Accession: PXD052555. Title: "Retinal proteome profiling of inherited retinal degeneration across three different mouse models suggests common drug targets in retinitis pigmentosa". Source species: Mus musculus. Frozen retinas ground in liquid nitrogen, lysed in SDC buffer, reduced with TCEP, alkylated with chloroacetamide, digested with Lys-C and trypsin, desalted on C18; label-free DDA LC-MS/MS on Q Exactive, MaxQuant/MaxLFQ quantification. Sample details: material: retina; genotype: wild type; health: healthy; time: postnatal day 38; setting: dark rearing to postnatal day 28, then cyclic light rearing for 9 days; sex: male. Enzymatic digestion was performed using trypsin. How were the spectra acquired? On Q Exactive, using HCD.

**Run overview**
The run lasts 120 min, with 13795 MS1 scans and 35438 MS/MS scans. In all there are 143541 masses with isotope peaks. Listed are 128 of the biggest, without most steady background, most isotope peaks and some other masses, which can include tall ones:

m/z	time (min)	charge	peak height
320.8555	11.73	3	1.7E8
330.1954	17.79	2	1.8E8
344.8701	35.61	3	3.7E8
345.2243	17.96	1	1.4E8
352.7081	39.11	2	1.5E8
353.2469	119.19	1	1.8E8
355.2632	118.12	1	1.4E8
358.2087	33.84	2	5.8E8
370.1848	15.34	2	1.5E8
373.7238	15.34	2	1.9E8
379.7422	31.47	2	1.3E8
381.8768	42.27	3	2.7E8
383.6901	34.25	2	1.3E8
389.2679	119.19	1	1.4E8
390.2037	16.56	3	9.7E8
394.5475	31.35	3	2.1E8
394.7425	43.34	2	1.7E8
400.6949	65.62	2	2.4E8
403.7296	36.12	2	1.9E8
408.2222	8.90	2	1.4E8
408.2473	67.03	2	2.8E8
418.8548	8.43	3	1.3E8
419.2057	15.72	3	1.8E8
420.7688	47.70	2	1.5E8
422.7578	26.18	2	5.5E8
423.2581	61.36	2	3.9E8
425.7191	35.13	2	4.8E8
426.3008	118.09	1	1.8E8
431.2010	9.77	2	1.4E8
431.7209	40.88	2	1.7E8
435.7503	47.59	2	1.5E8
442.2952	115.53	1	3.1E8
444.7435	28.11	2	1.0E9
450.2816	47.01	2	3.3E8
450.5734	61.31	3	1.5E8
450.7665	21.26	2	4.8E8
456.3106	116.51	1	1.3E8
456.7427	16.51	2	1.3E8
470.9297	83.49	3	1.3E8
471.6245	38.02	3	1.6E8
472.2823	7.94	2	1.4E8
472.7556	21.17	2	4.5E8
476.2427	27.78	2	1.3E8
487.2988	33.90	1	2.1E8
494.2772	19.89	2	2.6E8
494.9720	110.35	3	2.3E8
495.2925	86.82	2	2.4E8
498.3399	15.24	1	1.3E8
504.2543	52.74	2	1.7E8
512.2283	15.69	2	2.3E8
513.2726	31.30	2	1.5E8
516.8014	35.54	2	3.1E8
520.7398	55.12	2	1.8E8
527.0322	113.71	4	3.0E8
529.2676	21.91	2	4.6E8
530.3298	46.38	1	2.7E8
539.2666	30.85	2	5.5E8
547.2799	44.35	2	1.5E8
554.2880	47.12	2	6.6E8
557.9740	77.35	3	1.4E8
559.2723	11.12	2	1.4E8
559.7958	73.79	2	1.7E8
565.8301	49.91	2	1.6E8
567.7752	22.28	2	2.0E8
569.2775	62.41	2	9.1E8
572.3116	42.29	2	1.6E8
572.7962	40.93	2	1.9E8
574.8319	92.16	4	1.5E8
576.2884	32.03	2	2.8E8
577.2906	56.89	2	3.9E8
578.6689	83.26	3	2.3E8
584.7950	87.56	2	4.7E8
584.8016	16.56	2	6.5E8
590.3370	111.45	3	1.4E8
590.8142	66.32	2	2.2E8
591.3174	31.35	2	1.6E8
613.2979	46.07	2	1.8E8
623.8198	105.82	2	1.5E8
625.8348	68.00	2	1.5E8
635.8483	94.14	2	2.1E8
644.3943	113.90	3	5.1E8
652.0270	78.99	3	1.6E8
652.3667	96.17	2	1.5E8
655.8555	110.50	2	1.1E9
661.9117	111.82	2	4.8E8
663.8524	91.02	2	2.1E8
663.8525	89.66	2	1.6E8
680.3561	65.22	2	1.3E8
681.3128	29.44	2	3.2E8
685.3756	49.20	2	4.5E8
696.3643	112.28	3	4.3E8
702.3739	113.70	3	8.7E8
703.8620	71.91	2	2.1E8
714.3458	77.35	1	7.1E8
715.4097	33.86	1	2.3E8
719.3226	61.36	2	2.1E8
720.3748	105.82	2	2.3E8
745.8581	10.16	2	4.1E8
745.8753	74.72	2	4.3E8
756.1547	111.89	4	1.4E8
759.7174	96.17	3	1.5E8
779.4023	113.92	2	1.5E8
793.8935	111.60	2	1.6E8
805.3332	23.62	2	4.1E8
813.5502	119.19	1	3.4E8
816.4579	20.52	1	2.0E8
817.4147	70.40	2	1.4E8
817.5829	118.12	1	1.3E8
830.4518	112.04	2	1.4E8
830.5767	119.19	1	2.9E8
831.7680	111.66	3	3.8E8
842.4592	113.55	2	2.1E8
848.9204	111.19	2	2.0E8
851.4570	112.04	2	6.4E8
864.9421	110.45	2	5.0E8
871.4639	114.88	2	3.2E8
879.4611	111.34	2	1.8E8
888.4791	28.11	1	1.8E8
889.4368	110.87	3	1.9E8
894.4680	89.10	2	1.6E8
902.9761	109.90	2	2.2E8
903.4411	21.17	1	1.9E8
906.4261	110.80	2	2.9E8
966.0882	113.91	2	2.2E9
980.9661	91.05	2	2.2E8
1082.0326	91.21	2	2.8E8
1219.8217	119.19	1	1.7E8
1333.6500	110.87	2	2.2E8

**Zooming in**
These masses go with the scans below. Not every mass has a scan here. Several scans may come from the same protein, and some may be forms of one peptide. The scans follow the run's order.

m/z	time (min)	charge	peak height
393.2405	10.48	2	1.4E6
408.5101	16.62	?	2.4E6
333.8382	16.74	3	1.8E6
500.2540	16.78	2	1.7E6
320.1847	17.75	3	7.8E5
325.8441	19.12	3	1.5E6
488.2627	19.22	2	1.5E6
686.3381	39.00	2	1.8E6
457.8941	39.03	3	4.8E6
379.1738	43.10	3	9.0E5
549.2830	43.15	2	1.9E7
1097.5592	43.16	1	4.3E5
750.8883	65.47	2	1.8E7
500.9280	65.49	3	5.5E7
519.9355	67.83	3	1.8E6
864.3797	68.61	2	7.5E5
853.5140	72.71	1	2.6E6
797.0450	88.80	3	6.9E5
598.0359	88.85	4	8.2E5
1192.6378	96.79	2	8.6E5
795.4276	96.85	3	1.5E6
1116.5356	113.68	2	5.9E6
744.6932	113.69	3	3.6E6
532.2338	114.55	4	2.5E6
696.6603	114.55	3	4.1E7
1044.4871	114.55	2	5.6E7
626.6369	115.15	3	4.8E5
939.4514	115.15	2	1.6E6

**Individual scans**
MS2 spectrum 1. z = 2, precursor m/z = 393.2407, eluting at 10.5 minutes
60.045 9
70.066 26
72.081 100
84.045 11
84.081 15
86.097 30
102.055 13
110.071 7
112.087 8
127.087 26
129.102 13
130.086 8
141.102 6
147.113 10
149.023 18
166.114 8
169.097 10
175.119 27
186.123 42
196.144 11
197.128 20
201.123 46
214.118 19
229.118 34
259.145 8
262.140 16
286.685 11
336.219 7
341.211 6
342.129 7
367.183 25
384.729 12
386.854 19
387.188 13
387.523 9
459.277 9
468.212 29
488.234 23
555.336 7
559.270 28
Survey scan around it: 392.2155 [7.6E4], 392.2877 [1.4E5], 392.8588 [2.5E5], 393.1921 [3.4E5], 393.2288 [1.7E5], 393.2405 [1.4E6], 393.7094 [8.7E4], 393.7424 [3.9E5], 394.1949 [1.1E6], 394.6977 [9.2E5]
Interpretation: NVIGARR
Confidence: probable
Other possibilities: n/a
From: 14-3-3 protein epsilon (Ywhae, P62259)
Assignments:
72.081	imm. V
86.097	imm. L/I
112.087	imm. R-NH3
175.119	y1
186.123	a2
214.118	b2
286.685	y5(2+)
336.219	y6(2+)
384.729	parent-NH3(2+)
459.277	y4
555.336	y5-NH3

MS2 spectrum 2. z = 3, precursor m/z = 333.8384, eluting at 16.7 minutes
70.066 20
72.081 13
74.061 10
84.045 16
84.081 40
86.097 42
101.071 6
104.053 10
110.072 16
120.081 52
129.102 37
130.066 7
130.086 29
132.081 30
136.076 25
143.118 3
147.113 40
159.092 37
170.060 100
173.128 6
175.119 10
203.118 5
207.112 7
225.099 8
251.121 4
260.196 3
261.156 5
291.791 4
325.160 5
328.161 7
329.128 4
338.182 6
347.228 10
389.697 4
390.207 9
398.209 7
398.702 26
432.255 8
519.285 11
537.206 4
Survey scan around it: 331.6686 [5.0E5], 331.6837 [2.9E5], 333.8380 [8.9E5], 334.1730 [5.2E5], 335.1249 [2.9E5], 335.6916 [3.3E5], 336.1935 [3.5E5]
Interpretation: WQNSHSIK
Confidence: probable
Other possibilities: n/a
From: Ubiquitin-conjugating enzyme E2 variant 1 (Ube2v1, Q9CZY3)
Assignments:
74.061	y1(2+)
84.045	imm. Q-NH3
84.081	imm. K-NH3
86.097	imm. L/I
101.071	imm. Q
110.072	imm. H
129.102	y1-H2O
130.086	y1-NH3
147.113	y1
159.092	imm. W
260.196	y2
328.161	parent-NH3(3+)
338.182	internal HSI
347.228	y3
398.209	y7-H2O(2+)
398.702	y7-NH3(2+)

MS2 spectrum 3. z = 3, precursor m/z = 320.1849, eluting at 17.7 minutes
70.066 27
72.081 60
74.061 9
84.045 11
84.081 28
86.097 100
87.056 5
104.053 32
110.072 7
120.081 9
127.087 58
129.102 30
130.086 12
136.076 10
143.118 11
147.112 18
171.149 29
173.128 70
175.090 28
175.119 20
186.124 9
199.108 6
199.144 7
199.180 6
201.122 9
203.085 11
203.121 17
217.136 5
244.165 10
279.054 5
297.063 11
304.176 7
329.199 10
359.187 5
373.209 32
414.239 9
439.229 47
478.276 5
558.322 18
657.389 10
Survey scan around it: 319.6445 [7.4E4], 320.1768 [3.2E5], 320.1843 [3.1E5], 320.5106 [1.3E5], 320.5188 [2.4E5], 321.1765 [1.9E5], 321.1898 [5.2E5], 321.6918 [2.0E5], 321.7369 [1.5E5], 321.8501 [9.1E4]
Interpretation: AMVVGKPEK
Confidence: confident
Other possibilities: n/a
From: Haloacid dehalogenase-like hydrolase domain-containing protein 2 (Hdhd2, Q3UGR5)
Assignments:
70.066	imm. P
72.081	imm. V
74.061	y1(2+)
84.045	imm. E-H2O
84.081	imm. K-NH3
104.053	imm. M
129.102	y1-H2O
130.086	y1-NH3
147.112	y1
175.090	a2
203.085	b2
329.199	y6(2+)
373.209	y3
558.322	y5
657.389	y6

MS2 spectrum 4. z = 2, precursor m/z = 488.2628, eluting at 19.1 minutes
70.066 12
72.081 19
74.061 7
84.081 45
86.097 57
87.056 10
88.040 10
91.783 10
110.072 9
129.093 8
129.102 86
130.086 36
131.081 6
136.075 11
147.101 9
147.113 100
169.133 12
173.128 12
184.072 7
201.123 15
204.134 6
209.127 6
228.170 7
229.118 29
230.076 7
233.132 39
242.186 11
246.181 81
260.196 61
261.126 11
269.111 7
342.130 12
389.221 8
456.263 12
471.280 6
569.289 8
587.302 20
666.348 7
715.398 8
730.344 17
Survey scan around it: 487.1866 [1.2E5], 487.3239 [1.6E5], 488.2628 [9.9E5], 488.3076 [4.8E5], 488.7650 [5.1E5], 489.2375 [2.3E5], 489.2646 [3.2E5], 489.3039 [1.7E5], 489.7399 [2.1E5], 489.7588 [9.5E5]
Interpretation: M[+15.9949]IKPEDVK
Confidence: confident
Other possibilities: n/a
From: Recoverin (Rcvrn, P34057)
Assignments:
70.066	imm. P
72.081	imm. V
84.081	imm. K-NH3
86.097	imm. L/I
88.040	imm. D
129.102	y1-H2O
130.086	y1-NH3
147.113	y1
228.170	y2-H2O
233.132	a2
242.186	internal IK
246.181	y2
261.126	b2
342.130	internal PED
389.221	b3
456.263	parent-CH4SO(2+)
569.289	y5-H2O
587.302	y5
666.348	b6-CH4SO
715.398	y6
730.344	b6

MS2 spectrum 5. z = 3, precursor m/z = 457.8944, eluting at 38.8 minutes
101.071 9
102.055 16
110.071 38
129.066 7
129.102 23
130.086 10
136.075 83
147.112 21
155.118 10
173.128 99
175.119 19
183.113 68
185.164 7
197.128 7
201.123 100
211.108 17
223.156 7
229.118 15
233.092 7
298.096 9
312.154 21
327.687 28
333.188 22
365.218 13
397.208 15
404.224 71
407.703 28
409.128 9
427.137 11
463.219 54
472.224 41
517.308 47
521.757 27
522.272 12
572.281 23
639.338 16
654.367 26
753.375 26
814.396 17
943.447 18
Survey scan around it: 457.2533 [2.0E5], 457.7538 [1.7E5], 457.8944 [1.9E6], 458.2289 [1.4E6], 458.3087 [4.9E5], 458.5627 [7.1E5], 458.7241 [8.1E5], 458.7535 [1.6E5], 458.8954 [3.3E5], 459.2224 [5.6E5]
Interpretation: EVTVEC[+57.0215]HIAGTR
Confidence: confident
Other possibilities: n/a
From: Sodium/potassium-transporting ATPase subunit beta-3 (Atp1b3, P97370)
Assignments:
101.071	internal AG-CO
102.055	a1
110.071	imm. H
129.066	internal AG
175.119	y1
201.123	a2
211.108	b2-H2O
229.118	b2
298.096	internal C[+57.0215]H
312.154	b3-H2O
327.687	y6(2+)
333.188	y3
404.224	y4
407.703	y7(2+)
409.128	internal EC[+57.0215]H-H2O
427.137	internal EC[+57.0215]H
463.219	y8-H2O(2+)
472.224	y8(2+)
517.308	y5
521.757	y9(2+)
572.281	y10(2+)
654.367	y6
814.396	y7
943.447	y8

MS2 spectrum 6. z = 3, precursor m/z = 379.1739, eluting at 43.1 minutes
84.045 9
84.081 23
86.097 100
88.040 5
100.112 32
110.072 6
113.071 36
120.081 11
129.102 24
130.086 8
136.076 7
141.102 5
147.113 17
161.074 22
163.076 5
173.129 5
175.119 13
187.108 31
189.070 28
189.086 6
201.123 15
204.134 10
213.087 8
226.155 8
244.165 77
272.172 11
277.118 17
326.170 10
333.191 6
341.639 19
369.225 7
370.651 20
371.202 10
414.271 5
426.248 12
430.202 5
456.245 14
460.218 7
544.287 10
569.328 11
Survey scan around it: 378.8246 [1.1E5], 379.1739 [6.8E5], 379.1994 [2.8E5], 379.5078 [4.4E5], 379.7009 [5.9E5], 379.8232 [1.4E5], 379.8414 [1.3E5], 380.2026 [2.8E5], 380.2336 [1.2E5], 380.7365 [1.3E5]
Interpretation: SEINVEGPPR, carrying a calcium ion in place of two protons (+37.947 Da) at an undetermined site
Confidence: likely
Other possibilities: n/a
From: Basigin (Bsg, P18572), if the peptide is right
Assignments:
84.045	imm. E-H2O
86.097	imm. L/I
175.119	y1
189.086	a2
272.172	y2
369.225	y3
426.248	y4
456.245	internal EINV
460.218	y8(2+)

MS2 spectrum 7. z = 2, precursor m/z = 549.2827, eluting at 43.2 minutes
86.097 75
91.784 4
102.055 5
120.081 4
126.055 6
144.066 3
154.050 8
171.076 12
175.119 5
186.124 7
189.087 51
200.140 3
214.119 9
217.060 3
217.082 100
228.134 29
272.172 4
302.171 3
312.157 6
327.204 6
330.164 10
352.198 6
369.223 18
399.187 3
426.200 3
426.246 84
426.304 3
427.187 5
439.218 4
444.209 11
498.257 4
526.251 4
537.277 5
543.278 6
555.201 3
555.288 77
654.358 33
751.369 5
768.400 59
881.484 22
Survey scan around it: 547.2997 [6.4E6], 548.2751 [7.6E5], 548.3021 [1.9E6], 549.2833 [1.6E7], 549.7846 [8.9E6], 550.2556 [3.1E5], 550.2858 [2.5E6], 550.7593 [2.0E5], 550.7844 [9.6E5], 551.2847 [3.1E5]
Interpretation: SEINVEGPPR
Confidence: confident
Other possibilities: n/a
From: Basigin (Bsg, P18572)
Assignments:
86.097	imm. L/I
102.055	imm. E
175.119	y1
186.124	internal NV-CO
189.087	a2
200.140	internal IN-CO
214.119	internal NV
217.082	b2
228.134	internal IN
272.172	y2
302.171	a3
312.157	b3-H2O
327.204	internal INV
330.164	b3
352.198	y3-NH3
369.223	y3
426.200	b4-H2O
426.246	y4
427.187	b4-NH3
444.209	b4
526.251	b5-NH3
537.277	y5-H2O
543.278	b5
555.288	y5
654.358	y6
751.369	y7-NH3
768.400	y7
881.484	y8

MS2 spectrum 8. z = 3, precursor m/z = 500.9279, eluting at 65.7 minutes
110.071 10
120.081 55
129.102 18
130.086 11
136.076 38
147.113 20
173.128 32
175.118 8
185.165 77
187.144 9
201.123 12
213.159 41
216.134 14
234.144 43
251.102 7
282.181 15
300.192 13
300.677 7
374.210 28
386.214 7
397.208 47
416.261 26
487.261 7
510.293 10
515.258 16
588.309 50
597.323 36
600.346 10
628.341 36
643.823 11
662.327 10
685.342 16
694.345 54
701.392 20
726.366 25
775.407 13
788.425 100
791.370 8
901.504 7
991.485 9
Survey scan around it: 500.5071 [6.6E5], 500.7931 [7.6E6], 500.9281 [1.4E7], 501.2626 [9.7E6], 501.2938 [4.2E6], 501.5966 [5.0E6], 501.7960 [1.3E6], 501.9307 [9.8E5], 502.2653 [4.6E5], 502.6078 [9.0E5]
Interpretation: ITRQEFESIYSK
Confidence: confident
Other possibilities: n/a
From: Recoverin (Rcvrn, P34057)
Assignments:
120.081	imm. F
129.102	y1-H2O
130.086	y1-NH3
136.076	imm. Y
147.113	y1
173.128	internal SI-CO
187.144	a2
201.123	internal SI
216.134	y2-H2O
234.144	y2
251.102	internal YS
386.214	internal TRQ
397.208	y3
510.293	y4
515.258	internal TRQE
597.323	y5
600.346	a5
628.341	b5
643.823	y10(2+)
685.342	y11-H2O(2+)
694.345	y11(2+)
726.366	y6
775.407	b6
991.485	b8
Another precursor seems to contribute: VLSIGDGIAR, 2+, precursor 500.79. Ions: y1 175.118, b2 213.159, b3 300.192, y4 416.261, y6 588.309, y7 701.392, y8 788.425, y9 901.504

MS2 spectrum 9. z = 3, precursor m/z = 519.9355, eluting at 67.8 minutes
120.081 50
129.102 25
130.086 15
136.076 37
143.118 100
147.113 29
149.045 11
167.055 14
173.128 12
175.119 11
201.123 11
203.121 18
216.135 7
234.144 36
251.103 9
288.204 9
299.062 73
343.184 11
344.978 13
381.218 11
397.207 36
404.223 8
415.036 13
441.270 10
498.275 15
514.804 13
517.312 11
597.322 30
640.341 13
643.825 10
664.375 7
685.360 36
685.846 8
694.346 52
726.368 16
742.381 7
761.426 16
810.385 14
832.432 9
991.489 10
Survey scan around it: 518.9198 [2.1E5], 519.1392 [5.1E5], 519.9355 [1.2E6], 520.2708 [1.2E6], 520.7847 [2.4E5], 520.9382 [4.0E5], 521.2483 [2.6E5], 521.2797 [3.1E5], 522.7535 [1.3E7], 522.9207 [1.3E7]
Relative to scan 8, the neutral mass is about 57.02 Da heavier. The peaks in common include that scan's y1, y2, y3, y5, y6, y10(2+) and y11(2+). Shifted by that mass: that scan's b5 to 685.360, b6 to 832.432.
Interpretation: [+57.0215]-ITRQEFESIYSK
Confidence: probable
Other possibilities: n/a
From: Recoverin (Rcvrn, P34057)
Assignments:
120.081	imm. F
129.102	y1-H2O
130.086	y1-NH3
136.076	imm. Y
143.118	a1
147.113	y1
173.128	internal SI-CO
201.123	internal SI
216.135	y2-H2O
234.144	y2
251.103	internal YS
343.184	b5(2+)
397.207	y3
597.322	y5
643.825	y10(2+)
685.360	b5
694.346	y11(2+)
726.368	y6
832.432	b6

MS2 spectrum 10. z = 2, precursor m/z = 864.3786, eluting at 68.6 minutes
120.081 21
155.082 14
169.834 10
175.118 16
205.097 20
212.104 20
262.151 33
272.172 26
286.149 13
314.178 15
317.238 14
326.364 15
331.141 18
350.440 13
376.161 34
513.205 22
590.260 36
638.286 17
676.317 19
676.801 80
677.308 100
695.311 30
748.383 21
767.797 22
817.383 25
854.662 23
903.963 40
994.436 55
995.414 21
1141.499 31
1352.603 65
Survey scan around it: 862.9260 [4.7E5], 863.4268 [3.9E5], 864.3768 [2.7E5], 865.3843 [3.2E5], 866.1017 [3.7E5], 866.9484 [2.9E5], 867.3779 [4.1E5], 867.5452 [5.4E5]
Interpretation: FGGNPGGFGNQGGFGN[+0.9840]SR
Confidence: probable
Other possibilities: n/a
From: TAR DNA-binding protein 43 (Tardbp, Q921F2)
Assignments:
120.081	imm. F
155.082	internal PG
175.118	y1
205.097	b2
212.104	internal NP
262.151	y2
376.161	b4
513.205	b6-NH3
638.286	y6
676.801	y14(2+)
677.308	y7-H2O
695.311	y7
994.436	y10
1141.499	y11
1352.603	y14

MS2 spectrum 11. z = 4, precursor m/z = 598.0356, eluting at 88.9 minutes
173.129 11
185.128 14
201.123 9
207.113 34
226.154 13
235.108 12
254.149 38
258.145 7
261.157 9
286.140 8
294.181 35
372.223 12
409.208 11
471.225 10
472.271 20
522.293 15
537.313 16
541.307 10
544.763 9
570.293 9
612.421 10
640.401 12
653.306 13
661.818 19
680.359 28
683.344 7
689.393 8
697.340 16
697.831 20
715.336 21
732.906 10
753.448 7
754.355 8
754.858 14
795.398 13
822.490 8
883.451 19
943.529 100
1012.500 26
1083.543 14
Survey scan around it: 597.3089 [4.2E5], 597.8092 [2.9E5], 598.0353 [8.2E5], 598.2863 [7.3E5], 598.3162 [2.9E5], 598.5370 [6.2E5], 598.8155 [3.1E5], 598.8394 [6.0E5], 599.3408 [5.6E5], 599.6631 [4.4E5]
Interpretation: AYAQHVFRSFDANSDGTLDFK
Confidence: confident
Other possibilities: n/a
From: Recoverin (Rcvrn, P34057)
Assignments:
207.113	a2
235.108	b2
286.140	b5(2+)
294.181	y2
409.208	y3
522.293	y4
653.306	b6-NH3
661.818	b11(2+)
680.359	y6
697.340	b12(2+)
754.355	b13(2+)
754.858	b13(2+) 13C
795.398	y7

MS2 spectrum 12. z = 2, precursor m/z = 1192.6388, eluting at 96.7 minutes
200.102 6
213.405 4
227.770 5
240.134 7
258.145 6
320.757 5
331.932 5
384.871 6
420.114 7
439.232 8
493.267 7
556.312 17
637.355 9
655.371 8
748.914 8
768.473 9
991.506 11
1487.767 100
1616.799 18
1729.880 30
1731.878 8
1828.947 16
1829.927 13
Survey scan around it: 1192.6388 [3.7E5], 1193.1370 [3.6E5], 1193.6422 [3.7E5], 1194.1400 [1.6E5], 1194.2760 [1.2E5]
Interpretation: AQASVVVLEPGTIQTSVQEVNSK
Confidence: probable
Other possibilities: n/a
From: Basigin (Bsg, P18572)
Assignments:
200.102	b2
240.134	internal ASV-H2O
258.145	internal ASV
439.232	b5-H2O
556.312	b6
637.355	b7-H2O
655.371	b7
768.473	b8
991.506	y9
1487.767	y14
1616.799	y15
1729.880	y16
1828.947	y17

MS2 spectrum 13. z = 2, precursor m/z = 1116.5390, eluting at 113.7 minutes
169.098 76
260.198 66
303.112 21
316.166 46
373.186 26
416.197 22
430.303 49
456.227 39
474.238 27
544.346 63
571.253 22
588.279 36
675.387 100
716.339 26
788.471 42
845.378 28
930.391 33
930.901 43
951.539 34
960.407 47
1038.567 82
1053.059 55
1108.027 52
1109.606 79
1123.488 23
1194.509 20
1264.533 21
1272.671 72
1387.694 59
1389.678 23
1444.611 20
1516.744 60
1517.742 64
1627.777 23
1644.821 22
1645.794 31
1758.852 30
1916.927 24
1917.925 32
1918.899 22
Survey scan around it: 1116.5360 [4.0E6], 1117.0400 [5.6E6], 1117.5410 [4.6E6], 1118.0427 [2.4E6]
Interpretation: PAFGTNQEDYASYIMNGIIK
Confidence: confident
Other possibilities: n/a
From: Vesicle-fusing ATPase (Nsf, P46460)
Assignments:
169.098	b2
260.198	y2
303.112	internal MNG
316.166	b3
373.186	b4
416.197	internal IMNG
430.303	y4
456.227	b5-H2O
474.238	b5
544.346	y5
571.253	b6-NH3
588.279	b6
675.387	y6
716.339	b7
788.471	y7
845.378	b8
951.539	y8
960.407	b9
1038.567	y9
1108.027	parent-NH3(2+)
1109.606	y10
1194.509	b11
1272.671	y11
1387.694	y12
1444.611	b13
1516.744	y13
1517.742	y13 13C
1627.777	y14-NH3
1758.852	y15
1916.927	y17
1917.925	y17 13C

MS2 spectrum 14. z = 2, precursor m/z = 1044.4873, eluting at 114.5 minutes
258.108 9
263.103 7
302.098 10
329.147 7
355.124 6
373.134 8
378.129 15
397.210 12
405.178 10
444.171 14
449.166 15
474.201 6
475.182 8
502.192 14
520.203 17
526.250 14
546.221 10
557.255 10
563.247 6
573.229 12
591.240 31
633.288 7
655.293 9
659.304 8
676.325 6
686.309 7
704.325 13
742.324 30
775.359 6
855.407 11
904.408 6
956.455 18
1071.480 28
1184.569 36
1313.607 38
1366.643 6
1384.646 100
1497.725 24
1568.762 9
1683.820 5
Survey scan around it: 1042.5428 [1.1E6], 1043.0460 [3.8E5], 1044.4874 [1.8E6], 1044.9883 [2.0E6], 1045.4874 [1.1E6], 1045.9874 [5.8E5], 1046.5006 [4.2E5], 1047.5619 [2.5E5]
Interpretation: AAFDDAIAELDTLSEESYK
Confidence: confident
Other possibilities: n/a
From: 14-3-3 protein epsilon (Ywhae, P62259)
Assignments:
263.103	internal FD
302.098	internal DDA
378.129	internal FDD
397.210	y3
405.178	b4
449.166	internal AFDD
502.192	b5-H2O
520.203	b5
526.250	y4
563.247	a6
573.229	b6-H2O
591.240	b6
655.293	y5
676.325	a7
686.309	b7-H2O
704.325	b7
742.324	y6
775.359	b8
855.407	y7
904.408	b9
956.455	y8
1071.480	y9
1184.569	y10
1313.607	y11
1366.643	y12-H2O
1384.646	y12
1497.725	y13
1568.762	y14

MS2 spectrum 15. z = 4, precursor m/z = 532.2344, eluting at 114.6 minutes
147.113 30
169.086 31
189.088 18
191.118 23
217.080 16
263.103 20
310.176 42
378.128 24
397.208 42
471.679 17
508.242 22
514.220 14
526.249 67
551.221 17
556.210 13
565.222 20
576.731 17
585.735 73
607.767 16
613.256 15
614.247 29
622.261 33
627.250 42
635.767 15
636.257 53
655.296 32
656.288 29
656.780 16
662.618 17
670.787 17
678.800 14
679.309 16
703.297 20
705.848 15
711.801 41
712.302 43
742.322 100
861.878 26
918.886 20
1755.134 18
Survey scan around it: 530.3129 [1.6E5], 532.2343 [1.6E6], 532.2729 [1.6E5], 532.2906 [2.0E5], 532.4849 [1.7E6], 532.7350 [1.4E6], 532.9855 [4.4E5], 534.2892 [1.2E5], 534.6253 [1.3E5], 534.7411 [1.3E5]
Interpretation: AAFDDAIAELDTLSEESYK with a calcium ion in place of two protons (+37.947 Da); the site is not settled
Confidence: possible
Other possibilities: n/a
From: 14-3-3 protein epsilon (Ywhae, P62259), if the peptide is right
Assignments:
147.113	y1
310.176	y2
378.128	internal FDD
397.208	y3
508.242	y4-H2O
526.249	y4
655.296	y5
711.801	y12(2+)
712.302	y12(2+) 13C
742.322	y6
918.886	y16(2+)

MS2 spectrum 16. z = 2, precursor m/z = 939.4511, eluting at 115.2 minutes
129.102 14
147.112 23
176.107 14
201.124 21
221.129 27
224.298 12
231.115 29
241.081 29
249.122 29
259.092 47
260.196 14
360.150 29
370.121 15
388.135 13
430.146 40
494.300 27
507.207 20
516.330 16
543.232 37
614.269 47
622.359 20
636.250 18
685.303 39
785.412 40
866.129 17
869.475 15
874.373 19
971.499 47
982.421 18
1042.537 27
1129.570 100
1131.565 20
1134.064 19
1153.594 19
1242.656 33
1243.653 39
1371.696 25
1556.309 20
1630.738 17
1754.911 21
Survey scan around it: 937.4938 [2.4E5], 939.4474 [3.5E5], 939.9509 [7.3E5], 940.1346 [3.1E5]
Interpretation: FTEEELSAWYQSFLK
Confidence: confident
Other possibilities: n/a
From: Recoverin (Rcvrn, P34057)
Assignments:
129.102	y1-H2O
147.112	y1
201.124	internal LS
221.129	a2
231.115	b2-H2O
241.081	internal EE-H2O
249.122	b2
259.092	internal EE
260.196	y2
360.150	b3-H2O
388.135	internal EEE
494.300	y4
507.207	b4
622.359	y5
636.250	b5
785.412	y6
971.499	y7
1042.537	y8
1129.570	y9
1242.656	y10
1243.653	y10 13C
1371.696	y11

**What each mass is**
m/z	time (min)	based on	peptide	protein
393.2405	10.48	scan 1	NVIGARR	Ywhae
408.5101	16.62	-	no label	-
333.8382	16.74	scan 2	WQNSHSIK	Ube2v1
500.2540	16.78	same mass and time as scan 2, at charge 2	WQNSHSIK	Ube2v1
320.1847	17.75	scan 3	AMVVGKPEK	Hdhd2
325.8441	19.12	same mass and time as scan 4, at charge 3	M[+15.9949]IKPEDVK	Rcvrn
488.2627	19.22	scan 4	M[+15.9949]IKPEDVK	Rcvrn
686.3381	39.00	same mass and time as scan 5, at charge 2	EVTVEC[+57.0215]HIAGTR	Atp1b3
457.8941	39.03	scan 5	EVTVEC[+57.0215]HIAGTR	Atp1b3
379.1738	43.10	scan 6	SEINVEGPPR + a calcium ion in place of two protons (+37.947 Da) (site open) (uncertain)	Bsg, if the peptide is right
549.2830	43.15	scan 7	SEINVEGPPR	Bsg
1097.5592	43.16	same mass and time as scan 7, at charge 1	SEINVEGPPR	Bsg
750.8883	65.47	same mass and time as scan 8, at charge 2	ITRQEFESIYSK	Rcvrn
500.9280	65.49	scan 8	ITRQEFESIYSK	Rcvrn
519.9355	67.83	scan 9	[+57.0215]-ITRQEFESIYSK	Rcvrn
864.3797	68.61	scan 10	FGGNPGGFGNQGGFGN[+0.9840]SR	Tardbp
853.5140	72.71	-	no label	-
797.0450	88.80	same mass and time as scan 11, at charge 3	AYAQHVFRSFDANSDGTLDFK	Rcvrn
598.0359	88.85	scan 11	AYAQHVFRSFDANSDGTLDFK	Rcvrn
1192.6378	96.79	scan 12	AQASVVVLEPGTIQTSVQEVNSK	Bsg
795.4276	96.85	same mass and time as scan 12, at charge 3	AQASVVVLEPGTIQTSVQEVNSK	Bsg
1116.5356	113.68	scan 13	PAFGTNQEDYASYIMNGIIK	Nsf
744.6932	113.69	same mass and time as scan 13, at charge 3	PAFGTNQEDYASYIMNGIIK	Nsf
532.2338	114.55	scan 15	AAFDDAIAELDTLSEESYK, carrying a calcium ion in place of two protons (+37.947 Da) at an undetermined site (only a guess)	Ywhae, if the peptide is right
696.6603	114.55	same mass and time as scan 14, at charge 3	AAFDDAIAELDTLSEESYK	Ywhae
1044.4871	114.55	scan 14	AAFDDAIAELDTLSEESYK	Ywhae
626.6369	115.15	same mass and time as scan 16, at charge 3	FTEEELSAWYQSFLK	Rcvrn
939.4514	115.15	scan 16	FTEEELSAWYQSFLK	Rcvrn

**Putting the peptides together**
- Scans 1 and 14: 2 peptides of 14-3-3 protein epsilon (Ywhae, P62259). These scans cover residues 51-57 and 197-215 of its 255 residues. Scan 15 may belong here too.
- Scans 4, 8, 9, 11 and 16: 4 peptides of Recoverin (Rcvrn, P34057). These scans cover residues 23-37, 44-55, 64-84 and 132-139 of its 202 residues.
- Scans 7 and 12: 2 peptides of Basigin (Bsg, P18572). These scans cover residues 130-152 and 213-222 of its 389 residues. Scan 6 may belong here too.